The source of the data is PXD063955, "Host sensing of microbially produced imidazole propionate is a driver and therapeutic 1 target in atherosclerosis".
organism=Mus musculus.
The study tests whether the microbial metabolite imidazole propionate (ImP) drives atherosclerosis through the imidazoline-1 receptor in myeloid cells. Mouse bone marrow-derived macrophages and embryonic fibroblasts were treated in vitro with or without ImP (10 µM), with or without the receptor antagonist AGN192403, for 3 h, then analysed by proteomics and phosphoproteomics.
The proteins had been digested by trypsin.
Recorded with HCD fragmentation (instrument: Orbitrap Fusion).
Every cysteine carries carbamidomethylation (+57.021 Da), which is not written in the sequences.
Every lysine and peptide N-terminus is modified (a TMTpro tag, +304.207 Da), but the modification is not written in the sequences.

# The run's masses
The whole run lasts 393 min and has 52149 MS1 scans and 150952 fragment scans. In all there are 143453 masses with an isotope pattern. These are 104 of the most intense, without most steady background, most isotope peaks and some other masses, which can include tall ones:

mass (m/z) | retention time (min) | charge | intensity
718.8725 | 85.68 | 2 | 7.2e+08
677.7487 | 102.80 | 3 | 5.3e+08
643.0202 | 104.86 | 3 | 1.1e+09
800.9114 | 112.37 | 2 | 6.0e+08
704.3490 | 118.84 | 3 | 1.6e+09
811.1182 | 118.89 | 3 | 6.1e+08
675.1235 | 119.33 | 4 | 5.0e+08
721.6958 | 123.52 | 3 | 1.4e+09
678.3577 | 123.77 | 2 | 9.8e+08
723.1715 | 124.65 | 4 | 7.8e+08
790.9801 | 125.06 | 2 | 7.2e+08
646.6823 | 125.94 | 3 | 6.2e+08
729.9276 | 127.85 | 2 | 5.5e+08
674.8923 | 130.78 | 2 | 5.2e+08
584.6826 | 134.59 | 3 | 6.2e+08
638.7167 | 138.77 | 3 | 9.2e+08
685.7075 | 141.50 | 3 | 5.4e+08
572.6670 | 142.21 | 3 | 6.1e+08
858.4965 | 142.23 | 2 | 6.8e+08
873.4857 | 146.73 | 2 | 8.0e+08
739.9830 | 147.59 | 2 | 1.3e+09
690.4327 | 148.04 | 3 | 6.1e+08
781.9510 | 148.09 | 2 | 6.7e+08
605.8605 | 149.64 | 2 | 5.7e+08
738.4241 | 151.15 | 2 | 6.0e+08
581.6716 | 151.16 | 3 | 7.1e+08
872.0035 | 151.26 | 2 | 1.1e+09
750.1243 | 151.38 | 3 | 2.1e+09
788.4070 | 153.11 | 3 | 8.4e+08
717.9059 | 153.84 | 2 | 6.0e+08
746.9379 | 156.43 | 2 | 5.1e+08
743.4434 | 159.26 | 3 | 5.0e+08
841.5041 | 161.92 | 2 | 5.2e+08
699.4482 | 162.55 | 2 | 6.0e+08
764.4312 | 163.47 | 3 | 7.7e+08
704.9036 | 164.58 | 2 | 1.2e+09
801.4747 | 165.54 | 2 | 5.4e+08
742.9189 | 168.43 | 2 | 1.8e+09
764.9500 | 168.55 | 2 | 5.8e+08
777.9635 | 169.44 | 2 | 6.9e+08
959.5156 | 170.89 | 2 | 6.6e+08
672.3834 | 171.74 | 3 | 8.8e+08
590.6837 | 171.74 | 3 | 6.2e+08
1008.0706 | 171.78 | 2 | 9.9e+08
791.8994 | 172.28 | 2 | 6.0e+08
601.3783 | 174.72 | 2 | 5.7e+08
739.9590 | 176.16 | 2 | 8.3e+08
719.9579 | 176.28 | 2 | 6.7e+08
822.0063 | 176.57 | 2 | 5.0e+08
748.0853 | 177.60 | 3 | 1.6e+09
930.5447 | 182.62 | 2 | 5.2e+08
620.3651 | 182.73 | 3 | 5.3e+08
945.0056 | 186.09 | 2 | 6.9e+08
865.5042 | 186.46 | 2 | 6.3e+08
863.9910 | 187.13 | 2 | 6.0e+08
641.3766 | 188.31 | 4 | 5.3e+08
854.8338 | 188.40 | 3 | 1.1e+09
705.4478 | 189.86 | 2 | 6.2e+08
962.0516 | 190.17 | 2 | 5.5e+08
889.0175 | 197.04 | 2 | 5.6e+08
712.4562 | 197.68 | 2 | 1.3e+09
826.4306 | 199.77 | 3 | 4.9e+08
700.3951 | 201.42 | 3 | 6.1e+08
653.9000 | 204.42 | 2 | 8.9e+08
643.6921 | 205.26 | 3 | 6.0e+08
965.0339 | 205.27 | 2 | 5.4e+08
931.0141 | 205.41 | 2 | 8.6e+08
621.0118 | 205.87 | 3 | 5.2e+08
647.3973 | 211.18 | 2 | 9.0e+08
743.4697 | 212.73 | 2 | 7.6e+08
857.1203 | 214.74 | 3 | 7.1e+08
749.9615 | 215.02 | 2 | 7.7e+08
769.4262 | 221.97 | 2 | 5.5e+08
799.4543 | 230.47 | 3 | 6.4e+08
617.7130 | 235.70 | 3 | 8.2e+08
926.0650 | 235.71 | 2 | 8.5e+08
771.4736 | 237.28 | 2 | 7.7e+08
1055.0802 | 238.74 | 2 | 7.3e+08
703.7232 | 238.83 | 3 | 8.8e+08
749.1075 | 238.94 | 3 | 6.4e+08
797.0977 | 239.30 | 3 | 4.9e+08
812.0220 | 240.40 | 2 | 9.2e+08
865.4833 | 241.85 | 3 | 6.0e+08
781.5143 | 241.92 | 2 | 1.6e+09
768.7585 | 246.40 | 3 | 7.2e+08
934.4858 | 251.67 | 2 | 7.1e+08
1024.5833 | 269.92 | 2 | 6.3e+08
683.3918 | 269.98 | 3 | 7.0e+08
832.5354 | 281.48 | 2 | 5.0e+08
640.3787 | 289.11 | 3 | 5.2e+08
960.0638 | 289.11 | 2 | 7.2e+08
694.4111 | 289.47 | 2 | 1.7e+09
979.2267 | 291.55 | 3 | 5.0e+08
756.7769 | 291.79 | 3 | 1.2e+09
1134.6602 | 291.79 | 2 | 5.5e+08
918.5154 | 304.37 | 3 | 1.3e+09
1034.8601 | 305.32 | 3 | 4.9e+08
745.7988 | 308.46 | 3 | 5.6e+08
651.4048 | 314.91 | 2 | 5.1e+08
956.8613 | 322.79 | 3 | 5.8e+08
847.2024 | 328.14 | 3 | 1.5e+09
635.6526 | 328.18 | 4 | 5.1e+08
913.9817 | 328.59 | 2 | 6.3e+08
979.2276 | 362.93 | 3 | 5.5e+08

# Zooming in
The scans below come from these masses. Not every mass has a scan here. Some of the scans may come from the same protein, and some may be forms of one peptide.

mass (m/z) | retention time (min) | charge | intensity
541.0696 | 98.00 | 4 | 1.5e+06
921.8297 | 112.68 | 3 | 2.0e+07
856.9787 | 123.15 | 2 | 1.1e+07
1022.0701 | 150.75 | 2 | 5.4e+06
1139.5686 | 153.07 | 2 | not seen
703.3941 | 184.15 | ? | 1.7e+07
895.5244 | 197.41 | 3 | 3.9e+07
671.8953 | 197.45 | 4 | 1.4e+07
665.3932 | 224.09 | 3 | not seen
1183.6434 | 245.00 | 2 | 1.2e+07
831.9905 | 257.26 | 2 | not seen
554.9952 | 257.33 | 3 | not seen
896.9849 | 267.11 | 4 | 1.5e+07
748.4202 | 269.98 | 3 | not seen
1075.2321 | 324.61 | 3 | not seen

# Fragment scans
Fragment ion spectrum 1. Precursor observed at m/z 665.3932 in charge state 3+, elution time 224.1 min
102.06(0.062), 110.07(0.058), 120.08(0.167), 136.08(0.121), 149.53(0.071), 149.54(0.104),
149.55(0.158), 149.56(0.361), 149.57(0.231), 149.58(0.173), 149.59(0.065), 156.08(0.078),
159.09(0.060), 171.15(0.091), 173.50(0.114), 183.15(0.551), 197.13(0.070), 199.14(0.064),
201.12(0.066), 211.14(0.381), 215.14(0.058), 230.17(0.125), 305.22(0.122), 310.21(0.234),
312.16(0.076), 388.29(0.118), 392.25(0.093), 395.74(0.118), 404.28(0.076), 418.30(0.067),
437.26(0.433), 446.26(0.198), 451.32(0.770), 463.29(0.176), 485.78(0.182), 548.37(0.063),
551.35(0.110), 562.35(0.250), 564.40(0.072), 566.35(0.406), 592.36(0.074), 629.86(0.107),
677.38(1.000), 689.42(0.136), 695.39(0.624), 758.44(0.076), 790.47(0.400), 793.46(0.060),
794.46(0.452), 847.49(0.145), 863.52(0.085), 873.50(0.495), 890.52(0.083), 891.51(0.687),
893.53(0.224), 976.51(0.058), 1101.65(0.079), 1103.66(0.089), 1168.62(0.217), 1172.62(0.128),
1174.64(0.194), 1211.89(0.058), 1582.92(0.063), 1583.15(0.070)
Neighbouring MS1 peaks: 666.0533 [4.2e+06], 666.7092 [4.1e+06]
Rank 1: SAVDLTPIVVEDK
Certainty: 99%
Peak labels:
- E immonium, 102.06
- internal-VV-CO, 171.15
- internal-PI-CO, 183.15
- internal-LT-H2O, 197.13
- internal-VV, 199.14
- internal-PI, 211.14
- internal-LT, 215.14
- tag ion, 305.22
- internal-PIV, 310.21
- b1, 392.25
- y1, 451.32
- b2, 463.29
- b3, 562.35
- y2, 566.35
- b4, 677.38
- y3, 695.39
- b5, 790.47
- y12-NH3 2+, 793.46
- y4, 794.46
- a6, 863.52
- b6-H2O, 873.50
- b6, 891.51
- y5, 893.53
- b8, 1101.65
- y7, 1103.66

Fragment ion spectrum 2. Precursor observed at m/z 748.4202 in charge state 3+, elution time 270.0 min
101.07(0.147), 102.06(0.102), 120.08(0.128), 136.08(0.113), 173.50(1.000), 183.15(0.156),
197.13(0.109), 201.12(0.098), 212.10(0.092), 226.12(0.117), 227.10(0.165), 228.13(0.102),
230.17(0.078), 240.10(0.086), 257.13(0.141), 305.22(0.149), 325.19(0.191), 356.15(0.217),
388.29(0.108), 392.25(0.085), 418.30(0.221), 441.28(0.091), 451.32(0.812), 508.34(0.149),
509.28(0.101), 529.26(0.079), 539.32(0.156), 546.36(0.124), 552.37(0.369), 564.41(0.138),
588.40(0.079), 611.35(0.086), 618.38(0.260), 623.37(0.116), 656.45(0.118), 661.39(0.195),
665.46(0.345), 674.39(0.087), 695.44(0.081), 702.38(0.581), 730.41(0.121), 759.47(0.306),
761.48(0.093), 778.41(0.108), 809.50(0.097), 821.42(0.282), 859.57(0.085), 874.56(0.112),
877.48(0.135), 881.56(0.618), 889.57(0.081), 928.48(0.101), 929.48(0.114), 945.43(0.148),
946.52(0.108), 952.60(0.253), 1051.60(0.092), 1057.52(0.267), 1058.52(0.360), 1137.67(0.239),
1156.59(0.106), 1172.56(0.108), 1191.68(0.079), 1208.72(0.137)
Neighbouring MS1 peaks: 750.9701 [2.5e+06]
Rank 1: IQDCLTAGQAPQALALLR
Certainty: 99%
Peak labels:
- Q immonium, 101.07
- internal-AGQ, 257.13
- tag ion, 305.22
- b1, 418.30
- y8 2+, 441.28
- b2, 546.36
- y6, 656.45
- b3, 661.39
- b4, 821.42
- y8, 881.56
- y9, 952.60
- y11, 1137.67
- y12-NH3, 1191.68
- y12, 1208.72
Likely also present: SFYPEEVSSM[+15.9949]VLTK/3 at m/z 747.74, with y1 451.32, b2 539.32, y2 552.37, y3 665.46, b3 702.38, b5 928.48, b6 1057.52, b7 1156.59

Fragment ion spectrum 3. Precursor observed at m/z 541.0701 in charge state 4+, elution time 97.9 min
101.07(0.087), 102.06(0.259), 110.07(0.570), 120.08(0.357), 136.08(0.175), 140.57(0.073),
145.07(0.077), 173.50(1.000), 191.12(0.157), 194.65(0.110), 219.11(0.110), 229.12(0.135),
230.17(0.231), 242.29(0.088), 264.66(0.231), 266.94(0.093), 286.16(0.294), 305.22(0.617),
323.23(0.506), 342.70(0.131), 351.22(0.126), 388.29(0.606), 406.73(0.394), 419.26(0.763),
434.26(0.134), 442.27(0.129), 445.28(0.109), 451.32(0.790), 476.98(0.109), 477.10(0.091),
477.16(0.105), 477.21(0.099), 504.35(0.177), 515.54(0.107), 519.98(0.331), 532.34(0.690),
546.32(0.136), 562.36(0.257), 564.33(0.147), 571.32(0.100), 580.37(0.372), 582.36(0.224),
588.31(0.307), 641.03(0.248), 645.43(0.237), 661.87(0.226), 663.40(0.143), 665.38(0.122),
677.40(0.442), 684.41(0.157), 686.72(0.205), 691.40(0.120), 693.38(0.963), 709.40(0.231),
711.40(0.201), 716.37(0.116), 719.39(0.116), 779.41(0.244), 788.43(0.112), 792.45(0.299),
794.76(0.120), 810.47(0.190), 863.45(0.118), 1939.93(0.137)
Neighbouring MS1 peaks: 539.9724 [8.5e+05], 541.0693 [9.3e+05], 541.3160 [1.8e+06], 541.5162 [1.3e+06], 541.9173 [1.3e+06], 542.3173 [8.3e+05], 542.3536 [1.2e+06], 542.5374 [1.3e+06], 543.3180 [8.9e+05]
Rank 1: GTTEVEKVEEK
Certainty: 99%
Peak labels:
- E immonium, 102.06
- tag ion, 305.22
- b2-H2O, 445.28
- y1, 451.32
- b3-H2O, 546.32
- y2-H2O, 562.36
- b3, 564.33
- y2, 580.37
- a4, 665.38
- b7 2+, 677.40
- y3-H2O, 691.40
- b4, 693.38
- y3, 709.40
- b5, 792.45

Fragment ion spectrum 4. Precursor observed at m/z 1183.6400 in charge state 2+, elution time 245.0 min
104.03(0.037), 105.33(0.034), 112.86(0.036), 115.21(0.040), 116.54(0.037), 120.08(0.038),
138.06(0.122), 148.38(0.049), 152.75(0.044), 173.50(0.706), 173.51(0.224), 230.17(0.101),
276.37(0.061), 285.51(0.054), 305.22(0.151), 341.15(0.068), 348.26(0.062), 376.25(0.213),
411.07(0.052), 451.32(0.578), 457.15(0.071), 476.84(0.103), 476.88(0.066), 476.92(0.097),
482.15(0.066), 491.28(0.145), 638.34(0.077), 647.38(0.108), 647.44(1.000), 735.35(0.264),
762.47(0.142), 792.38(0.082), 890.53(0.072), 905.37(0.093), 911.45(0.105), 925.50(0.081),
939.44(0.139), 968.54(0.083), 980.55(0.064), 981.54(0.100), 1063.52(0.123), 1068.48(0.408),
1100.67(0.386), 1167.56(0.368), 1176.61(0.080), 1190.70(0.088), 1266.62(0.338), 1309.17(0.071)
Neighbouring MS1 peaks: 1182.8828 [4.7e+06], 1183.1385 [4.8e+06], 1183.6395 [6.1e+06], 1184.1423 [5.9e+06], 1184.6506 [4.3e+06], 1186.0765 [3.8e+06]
Rank 1: ADEDGFEVVPIQDPVK
Certainty: 99%
Peak labels:
- F immonium, 120.08
- tag ion, 305.22
- internal-QDP, 341.15
- a1, 348.26
- b1, 376.25
- y1, 451.32
- b2, 491.28
- y3, 647.44
- b4, 735.35
- y4, 762.47
- b5, 792.38
- y5, 890.53
- a6, 911.45
- b6, 939.44
- b7, 1068.48
- y7, 1100.67
- b8, 1167.56
- b9, 1266.62

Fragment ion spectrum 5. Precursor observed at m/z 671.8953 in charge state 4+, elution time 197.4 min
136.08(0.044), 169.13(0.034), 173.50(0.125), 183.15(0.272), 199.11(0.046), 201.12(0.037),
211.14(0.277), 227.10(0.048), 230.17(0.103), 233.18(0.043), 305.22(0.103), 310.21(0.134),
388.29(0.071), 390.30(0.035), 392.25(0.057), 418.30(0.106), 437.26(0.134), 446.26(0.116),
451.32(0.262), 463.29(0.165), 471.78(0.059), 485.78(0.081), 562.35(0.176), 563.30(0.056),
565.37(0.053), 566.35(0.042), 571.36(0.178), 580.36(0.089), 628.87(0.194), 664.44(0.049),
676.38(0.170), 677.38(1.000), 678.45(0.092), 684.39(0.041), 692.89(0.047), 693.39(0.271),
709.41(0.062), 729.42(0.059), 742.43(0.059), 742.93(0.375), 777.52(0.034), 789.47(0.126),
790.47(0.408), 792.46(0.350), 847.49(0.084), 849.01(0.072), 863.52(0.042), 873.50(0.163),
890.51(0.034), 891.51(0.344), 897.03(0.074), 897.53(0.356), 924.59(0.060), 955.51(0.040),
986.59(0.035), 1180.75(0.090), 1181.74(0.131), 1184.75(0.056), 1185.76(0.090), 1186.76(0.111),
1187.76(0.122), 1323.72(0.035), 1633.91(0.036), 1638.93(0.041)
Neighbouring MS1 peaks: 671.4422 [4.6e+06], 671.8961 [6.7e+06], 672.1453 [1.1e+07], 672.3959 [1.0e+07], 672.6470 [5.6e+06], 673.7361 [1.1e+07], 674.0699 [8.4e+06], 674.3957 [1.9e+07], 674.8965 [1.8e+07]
Relative to scan 1, this peptide measures about 690.39 Da heavier. Shared peaks include that scan's b1, b2, b3, b4, b5, b6 and y1.
Rank 1: SAVDLTPIVVEDKEEK
Certainty: 99%
Peak labels:
- internal-PI-CO, 183.15
- internal-TP, 199.11
- internal-PI, 211.14
- tag ion, 305.22
- internal-PIV, 310.21
- b1, 392.25
- y1, 451.32
- b2, 463.29
- b3, 562.35
- y4 2+, 571.36
- y2, 580.36
- y5 2+, 628.87
- b4, 677.38
- y6-H2O 2+, 684.39
- y6 2+, 693.39
- y3, 709.41
- y7 2+, 742.93
- b5, 790.47
- y8 2+, 792.46
- y9 2+, 849.01
- a6, 863.52
- b6-H2O, 873.50
- b6, 891.51
- y10 2+, 897.53
Likely also present: IFVGGIK/2 at m/z 671.44, with b2 565.37, b3 664.44, y4 678.45, y5 777.52, y6 924.59

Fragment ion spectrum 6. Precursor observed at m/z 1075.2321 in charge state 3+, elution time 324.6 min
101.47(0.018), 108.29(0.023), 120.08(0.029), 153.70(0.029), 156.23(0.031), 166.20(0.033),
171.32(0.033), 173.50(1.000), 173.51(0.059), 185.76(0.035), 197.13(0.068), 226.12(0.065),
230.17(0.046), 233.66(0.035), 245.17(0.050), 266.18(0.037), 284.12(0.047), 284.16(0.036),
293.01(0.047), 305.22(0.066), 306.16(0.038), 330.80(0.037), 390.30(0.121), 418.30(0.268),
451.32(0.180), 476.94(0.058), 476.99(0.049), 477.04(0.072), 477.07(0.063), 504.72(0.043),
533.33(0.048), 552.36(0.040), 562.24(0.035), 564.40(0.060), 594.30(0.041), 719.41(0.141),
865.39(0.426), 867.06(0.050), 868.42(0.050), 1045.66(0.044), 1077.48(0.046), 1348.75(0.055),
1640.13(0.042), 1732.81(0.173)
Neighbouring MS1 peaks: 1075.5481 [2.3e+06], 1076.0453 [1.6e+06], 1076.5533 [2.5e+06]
Rank 1: EVWPEGN[+0.9840]AFGSPVISPGEEMQLLK
Certainty: 30%
Lower-ranked matches: EVWPEGNAFGSPVISPGEEMQLLK isolated at M+1 25%
The 1 Da shift has two readings: isotope or deamidation.
Peak labels, taking the likeliest candidate:
- F immonium, 120.08
- tag ion, 305.22
- y1, 451.32
- b2, 533.33
- y2, 564.40
- b3, 719.41
- y9, 1348.75

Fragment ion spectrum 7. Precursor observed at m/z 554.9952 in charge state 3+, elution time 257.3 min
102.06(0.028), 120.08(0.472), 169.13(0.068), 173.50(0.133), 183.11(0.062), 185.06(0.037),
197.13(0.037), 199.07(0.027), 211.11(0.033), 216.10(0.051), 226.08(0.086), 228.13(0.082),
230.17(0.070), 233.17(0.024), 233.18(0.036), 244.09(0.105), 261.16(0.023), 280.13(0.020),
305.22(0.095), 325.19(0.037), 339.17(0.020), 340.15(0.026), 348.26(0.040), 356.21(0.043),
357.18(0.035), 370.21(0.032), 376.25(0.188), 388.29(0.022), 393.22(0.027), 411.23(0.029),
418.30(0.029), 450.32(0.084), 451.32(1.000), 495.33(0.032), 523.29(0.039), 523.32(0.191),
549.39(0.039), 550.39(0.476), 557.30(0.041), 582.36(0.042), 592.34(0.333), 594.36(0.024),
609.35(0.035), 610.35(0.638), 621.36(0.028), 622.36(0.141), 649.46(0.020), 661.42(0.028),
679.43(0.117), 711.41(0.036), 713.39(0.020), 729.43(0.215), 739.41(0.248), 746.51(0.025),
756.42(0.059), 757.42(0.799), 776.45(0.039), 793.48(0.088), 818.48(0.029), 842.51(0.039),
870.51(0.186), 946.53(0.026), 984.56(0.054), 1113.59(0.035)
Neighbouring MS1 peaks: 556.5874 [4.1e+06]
Rank 1: AFSFLNEVK
Certainty: 99%
Peak labels:
- E immonium, 102.06
- F immonium, 120.08
- internal-NE-CO, 216.10
- internal-NE-H2O, 226.08
- internal-LN, 228.13
- internal-FL-CO, 233.17
- internal-NE, 244.09
- internal-FL, 261.16
- tag ion, 305.22
- internal-LNE-H2O, 339.17
- a1, 348.26
- internal-LNE, 357.18
- b1, 376.25
- y1, 451.32
- a2, 495.33
- b2, 523.32
- y2, 550.39
- a3, 582.36
- b3-H2O, 592.34
- b3, 610.35
- y3-H2O, 661.42
- y3, 679.43
- a4, 729.43
- b4-H2O, 739.41
- b4, 757.42
- y4-NH3, 776.45
- y4, 793.48
- a5, 842.51
- b5, 870.51
- b6, 984.56
- b7, 1113.59
Likely also present: SMVPVQVQLDAPVVK/4 at m/z 555.33, with b2 523.29, b3 622.36, y3 649.46, y4 746.51, b5 818.48, b6 946.53

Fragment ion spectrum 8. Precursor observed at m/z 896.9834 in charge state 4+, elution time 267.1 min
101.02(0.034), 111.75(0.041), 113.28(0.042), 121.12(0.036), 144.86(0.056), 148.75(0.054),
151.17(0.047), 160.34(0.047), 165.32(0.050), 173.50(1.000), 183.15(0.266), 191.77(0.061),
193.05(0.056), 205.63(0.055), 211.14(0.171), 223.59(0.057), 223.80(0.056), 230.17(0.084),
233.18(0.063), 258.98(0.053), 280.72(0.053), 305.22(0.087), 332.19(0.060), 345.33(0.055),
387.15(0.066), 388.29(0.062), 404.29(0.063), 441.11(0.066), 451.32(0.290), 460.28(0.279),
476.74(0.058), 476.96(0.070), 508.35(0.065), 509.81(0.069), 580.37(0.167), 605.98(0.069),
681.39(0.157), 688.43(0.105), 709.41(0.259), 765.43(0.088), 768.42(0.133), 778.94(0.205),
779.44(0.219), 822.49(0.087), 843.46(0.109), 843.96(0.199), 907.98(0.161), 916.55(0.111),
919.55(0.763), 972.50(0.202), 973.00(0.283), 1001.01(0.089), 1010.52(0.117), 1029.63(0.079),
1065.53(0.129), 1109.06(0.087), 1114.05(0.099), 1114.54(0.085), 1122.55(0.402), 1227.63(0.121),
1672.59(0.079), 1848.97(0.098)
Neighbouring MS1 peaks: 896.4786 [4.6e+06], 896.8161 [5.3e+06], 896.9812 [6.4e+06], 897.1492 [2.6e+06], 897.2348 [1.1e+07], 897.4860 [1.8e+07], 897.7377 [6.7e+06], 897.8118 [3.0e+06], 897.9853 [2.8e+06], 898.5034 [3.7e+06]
Rank 1: FTQVDDNKEEEGENPLLVPLEEK
Certainty: 99%
Peak labels:
- internal-PL-CO, 183.15
- internal-PL, 211.14
- tag ion, 305.22
- y1, 451.32
- y5 2+, 460.28
- y6 2+, 509.81
- y2, 580.37
- b3, 681.39
- y3, 709.41
- b8 2+, 778.94
- b8 2+ 13C, 779.44
- y4, 822.49
- b9 2+, 843.46
- b9 2+ 13C, 843.96
- b10 2+, 907.98
- y5, 919.55
- b11 2+, 972.50
- b11 2+ 13C, 973.00
- b12 2+, 1001.01
- b6, 1010.52
- b13 2+, 1065.53
- b14-NH3 2+, 1114.05
- b14 2+, 1122.55
- b16 2+, 1227.63

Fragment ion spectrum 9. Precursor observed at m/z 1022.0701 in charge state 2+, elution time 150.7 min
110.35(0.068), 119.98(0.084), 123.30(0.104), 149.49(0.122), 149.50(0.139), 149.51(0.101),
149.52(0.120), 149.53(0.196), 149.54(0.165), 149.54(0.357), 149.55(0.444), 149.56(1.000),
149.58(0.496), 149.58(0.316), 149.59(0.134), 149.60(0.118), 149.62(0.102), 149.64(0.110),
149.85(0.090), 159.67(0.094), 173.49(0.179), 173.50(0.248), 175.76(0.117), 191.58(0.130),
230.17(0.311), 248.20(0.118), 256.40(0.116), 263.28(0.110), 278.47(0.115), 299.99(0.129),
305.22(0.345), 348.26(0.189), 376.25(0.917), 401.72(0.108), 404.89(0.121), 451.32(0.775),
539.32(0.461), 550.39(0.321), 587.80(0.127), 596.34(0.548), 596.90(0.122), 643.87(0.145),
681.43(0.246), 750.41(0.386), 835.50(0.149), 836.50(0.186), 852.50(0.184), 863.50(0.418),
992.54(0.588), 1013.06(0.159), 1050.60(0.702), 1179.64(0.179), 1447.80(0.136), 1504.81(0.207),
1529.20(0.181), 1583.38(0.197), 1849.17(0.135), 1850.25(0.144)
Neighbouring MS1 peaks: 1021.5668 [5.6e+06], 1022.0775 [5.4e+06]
Rank 1: unknown
Seems to contain ions of: AYGPGIEPTGNMVK/2 at m/z 1021.57, with y1 451.32, b2 539.32, y2 550.39, b3 596.34, y3 681.43, b5 750.41, b6 863.50, b7 992.54, y7 1050.60, y8 1179.64

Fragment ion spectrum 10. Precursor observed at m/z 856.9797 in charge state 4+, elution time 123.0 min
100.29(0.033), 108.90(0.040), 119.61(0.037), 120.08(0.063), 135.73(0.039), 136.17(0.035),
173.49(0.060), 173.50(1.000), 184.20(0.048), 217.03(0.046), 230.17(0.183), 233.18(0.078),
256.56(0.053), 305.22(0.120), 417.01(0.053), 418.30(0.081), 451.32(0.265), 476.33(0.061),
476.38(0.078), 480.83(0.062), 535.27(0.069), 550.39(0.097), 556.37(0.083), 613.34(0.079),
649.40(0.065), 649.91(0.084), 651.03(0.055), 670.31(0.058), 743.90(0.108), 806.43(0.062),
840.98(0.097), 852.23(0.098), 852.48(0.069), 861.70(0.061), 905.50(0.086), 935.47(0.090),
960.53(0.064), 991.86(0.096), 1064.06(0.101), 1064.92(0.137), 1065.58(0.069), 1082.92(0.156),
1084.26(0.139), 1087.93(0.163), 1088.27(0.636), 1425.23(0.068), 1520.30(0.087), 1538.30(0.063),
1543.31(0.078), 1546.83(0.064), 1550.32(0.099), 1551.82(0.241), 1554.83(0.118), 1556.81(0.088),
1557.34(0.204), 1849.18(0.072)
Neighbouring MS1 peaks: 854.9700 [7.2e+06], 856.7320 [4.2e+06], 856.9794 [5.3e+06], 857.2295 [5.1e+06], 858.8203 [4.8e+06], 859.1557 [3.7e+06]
Rank 1: IEENSLKEEESTEGEKEVK isolated at M+1
Certainty: 90%
Peak labels:
- tag ion, 305.22
- b1, 418.30
- y1, 451.32
- y2, 550.39
- y4 2+, 556.37
- y6 2+, 649.40
- y6 2+ 13C, 649.91
- b9 2+, 840.98
- precursor-H2O 4+, 852.23
- precursor-NH3 4+, 852.48
- b10 2+, 905.50
- b18 3+, 991.86
- b13 2+, 1064.06

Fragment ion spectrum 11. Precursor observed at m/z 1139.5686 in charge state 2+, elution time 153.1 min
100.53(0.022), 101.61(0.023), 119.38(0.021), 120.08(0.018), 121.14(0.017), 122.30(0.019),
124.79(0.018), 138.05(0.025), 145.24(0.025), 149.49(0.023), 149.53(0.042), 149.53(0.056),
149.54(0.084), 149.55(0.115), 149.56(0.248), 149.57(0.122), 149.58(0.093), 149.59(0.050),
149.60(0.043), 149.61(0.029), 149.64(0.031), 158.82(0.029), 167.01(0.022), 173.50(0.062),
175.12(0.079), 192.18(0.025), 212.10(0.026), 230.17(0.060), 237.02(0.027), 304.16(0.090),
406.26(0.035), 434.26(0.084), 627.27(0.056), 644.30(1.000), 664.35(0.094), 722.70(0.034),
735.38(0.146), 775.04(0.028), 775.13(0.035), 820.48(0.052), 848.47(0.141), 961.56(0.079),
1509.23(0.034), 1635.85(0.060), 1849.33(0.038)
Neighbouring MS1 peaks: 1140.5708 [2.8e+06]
Rank 1: ETEAILGTEAVTDPGGEER
Certainty: 90%
Peak labels:
- y1, 175.12
- internal-PGG, 212.10
- y2, 304.16
- a1, 406.26
- b1, 434.26
- y6-NH3, 627.27
- y6, 644.30
- b3, 664.35
- b4, 735.38
- a5, 820.48
- b5, 848.47
- b6, 961.56

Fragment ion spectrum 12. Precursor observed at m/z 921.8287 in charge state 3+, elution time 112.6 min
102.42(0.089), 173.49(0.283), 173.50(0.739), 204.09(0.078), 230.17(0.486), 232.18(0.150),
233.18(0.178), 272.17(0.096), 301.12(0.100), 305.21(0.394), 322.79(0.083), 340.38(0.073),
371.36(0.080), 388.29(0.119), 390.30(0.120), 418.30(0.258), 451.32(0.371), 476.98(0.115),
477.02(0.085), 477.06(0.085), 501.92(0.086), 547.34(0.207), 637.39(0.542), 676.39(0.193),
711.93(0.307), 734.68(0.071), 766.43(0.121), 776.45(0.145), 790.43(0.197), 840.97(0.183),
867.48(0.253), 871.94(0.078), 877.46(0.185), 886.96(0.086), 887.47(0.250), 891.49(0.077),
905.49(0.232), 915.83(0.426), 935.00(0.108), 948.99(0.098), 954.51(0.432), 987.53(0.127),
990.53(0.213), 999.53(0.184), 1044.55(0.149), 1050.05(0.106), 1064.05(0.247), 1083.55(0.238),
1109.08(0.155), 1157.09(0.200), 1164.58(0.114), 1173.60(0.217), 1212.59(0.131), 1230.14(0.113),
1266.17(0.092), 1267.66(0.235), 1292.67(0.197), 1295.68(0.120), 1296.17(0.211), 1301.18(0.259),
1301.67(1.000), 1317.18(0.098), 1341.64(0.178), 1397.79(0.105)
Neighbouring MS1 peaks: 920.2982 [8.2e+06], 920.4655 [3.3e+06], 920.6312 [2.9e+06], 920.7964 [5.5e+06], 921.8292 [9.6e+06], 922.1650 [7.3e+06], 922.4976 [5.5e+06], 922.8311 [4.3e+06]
Rank 1: IEENSLKEEESTEGEK
Certainty: 99%
Peak labels:
- tag ion, 305.21
- a1, 390.30
- b1, 418.30
- y1, 451.32
- b2, 547.34
- y3, 637.39
- b3, 676.39
- b7 2+, 711.93
- y4, 766.43
- b8 2+, 776.45
- b4, 790.43
- b9 2+, 840.97
- y5, 867.48
- b5, 877.46
- y10 2+, 887.47
- b10 2+, 905.49
- precursor-H2O 3+, 915.83
- y11-H2O 2+, 935.00
- y6, 954.51
- y12 2+, 987.53
- b12 2+, 999.53
- y13 2+, 1044.55
- b13 2+, 1064.05
- y7, 1083.55
- y14 2+, 1109.08
- b15 2+, 1157.09
- y15-H2O 2+, 1164.58
- y15 2+, 1173.60
- y8, 1212.59
- y9, 1341.64

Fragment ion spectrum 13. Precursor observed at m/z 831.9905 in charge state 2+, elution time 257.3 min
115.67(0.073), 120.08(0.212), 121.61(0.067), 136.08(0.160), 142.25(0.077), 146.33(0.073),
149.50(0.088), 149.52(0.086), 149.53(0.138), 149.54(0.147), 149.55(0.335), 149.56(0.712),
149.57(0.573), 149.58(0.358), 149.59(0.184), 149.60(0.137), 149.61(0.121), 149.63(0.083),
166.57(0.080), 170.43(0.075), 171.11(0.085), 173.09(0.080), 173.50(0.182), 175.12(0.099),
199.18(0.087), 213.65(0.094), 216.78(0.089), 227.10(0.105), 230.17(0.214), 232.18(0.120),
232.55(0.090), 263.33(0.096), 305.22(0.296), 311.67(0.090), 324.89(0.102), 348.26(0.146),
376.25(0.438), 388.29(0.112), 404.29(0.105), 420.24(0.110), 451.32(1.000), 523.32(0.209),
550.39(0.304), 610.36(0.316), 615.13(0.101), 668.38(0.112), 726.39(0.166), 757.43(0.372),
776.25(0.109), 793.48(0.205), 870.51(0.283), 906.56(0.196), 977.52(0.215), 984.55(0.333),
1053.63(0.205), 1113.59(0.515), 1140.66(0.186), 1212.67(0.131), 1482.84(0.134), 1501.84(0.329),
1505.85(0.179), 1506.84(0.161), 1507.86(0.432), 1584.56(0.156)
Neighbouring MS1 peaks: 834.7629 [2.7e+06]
The same neutral mass as scan 7, in a different charge state and at about the same time. The peaks in common include that scan's b3, b4, b5, b6, b7, y1, y2 and y4.
Rank 1: AFSFLNEVK
Certainty: 99%
Peak labels:
- F immonium, 120.08
- tag ion, 305.22
- a1, 348.26
- b1, 376.25
- y1, 451.32
- b2, 523.32
- y2, 550.39
- b3, 610.36
- b4, 757.43
- y4, 793.48
- b5, 870.51
- y5, 906.56
- b6, 984.55
- y6, 1053.63
- b7, 1113.59
- y7, 1140.66
- b8, 1212.67

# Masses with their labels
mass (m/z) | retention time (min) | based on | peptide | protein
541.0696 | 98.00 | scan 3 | GTTEVEKVEEK | Chd4
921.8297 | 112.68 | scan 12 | IEENSLKEEESTEGEK | Chd4
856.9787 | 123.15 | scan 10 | IEENSLKEEESTEGEKEVK isolated at M+1 | Chd4
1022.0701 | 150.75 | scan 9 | no label | -
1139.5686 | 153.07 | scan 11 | ETEAILGTEAVTDPGGEER | Ftsj3
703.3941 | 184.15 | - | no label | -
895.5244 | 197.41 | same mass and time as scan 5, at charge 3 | SAVDLTPIVVEDKEEK | Chd4
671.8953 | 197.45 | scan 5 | SAVDLTPIVVEDKEEK | Chd4
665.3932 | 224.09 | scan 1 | SAVDLTPIVVEDK | Chd4
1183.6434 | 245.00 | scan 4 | ADEDGFEVVPIQDPVK | Ftsj3
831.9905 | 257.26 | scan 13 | AFSFLNEVK | Vamp7
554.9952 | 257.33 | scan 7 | AFSFLNEVK | Vamp7
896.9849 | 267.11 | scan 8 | FTQVDDNKEEEGENPLLVPLEEK | Ftsj3
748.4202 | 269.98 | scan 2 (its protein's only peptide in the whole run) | IQDCLTAGQAPQALALLR | Timeless (rests on one peptide)
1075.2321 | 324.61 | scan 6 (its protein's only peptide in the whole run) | EVWPEGN[+0.9840]AFGSPVISPGEEMQLLK (only a guess) | Timeless, if the peptide is right (rests on one peptide)

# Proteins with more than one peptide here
- Scans 1, 3, 5, 10 and 12: 5 peptides of Chromodomain-helicase-DNA-binding protein 4 (Chd4, Q6PDQ2). These scans cover residues 1559-1577 and 1640-1666 of its 1915 residues.
- Scans 4, 8 and 11: 3 peptides of pre-rRNA 2'-O-ribose RNA methyltransferase FTSJ3 (Ftsj3, Q9DBE9). These scans cover residues 492-514, 586-604 and 635-650 of its 838 residues.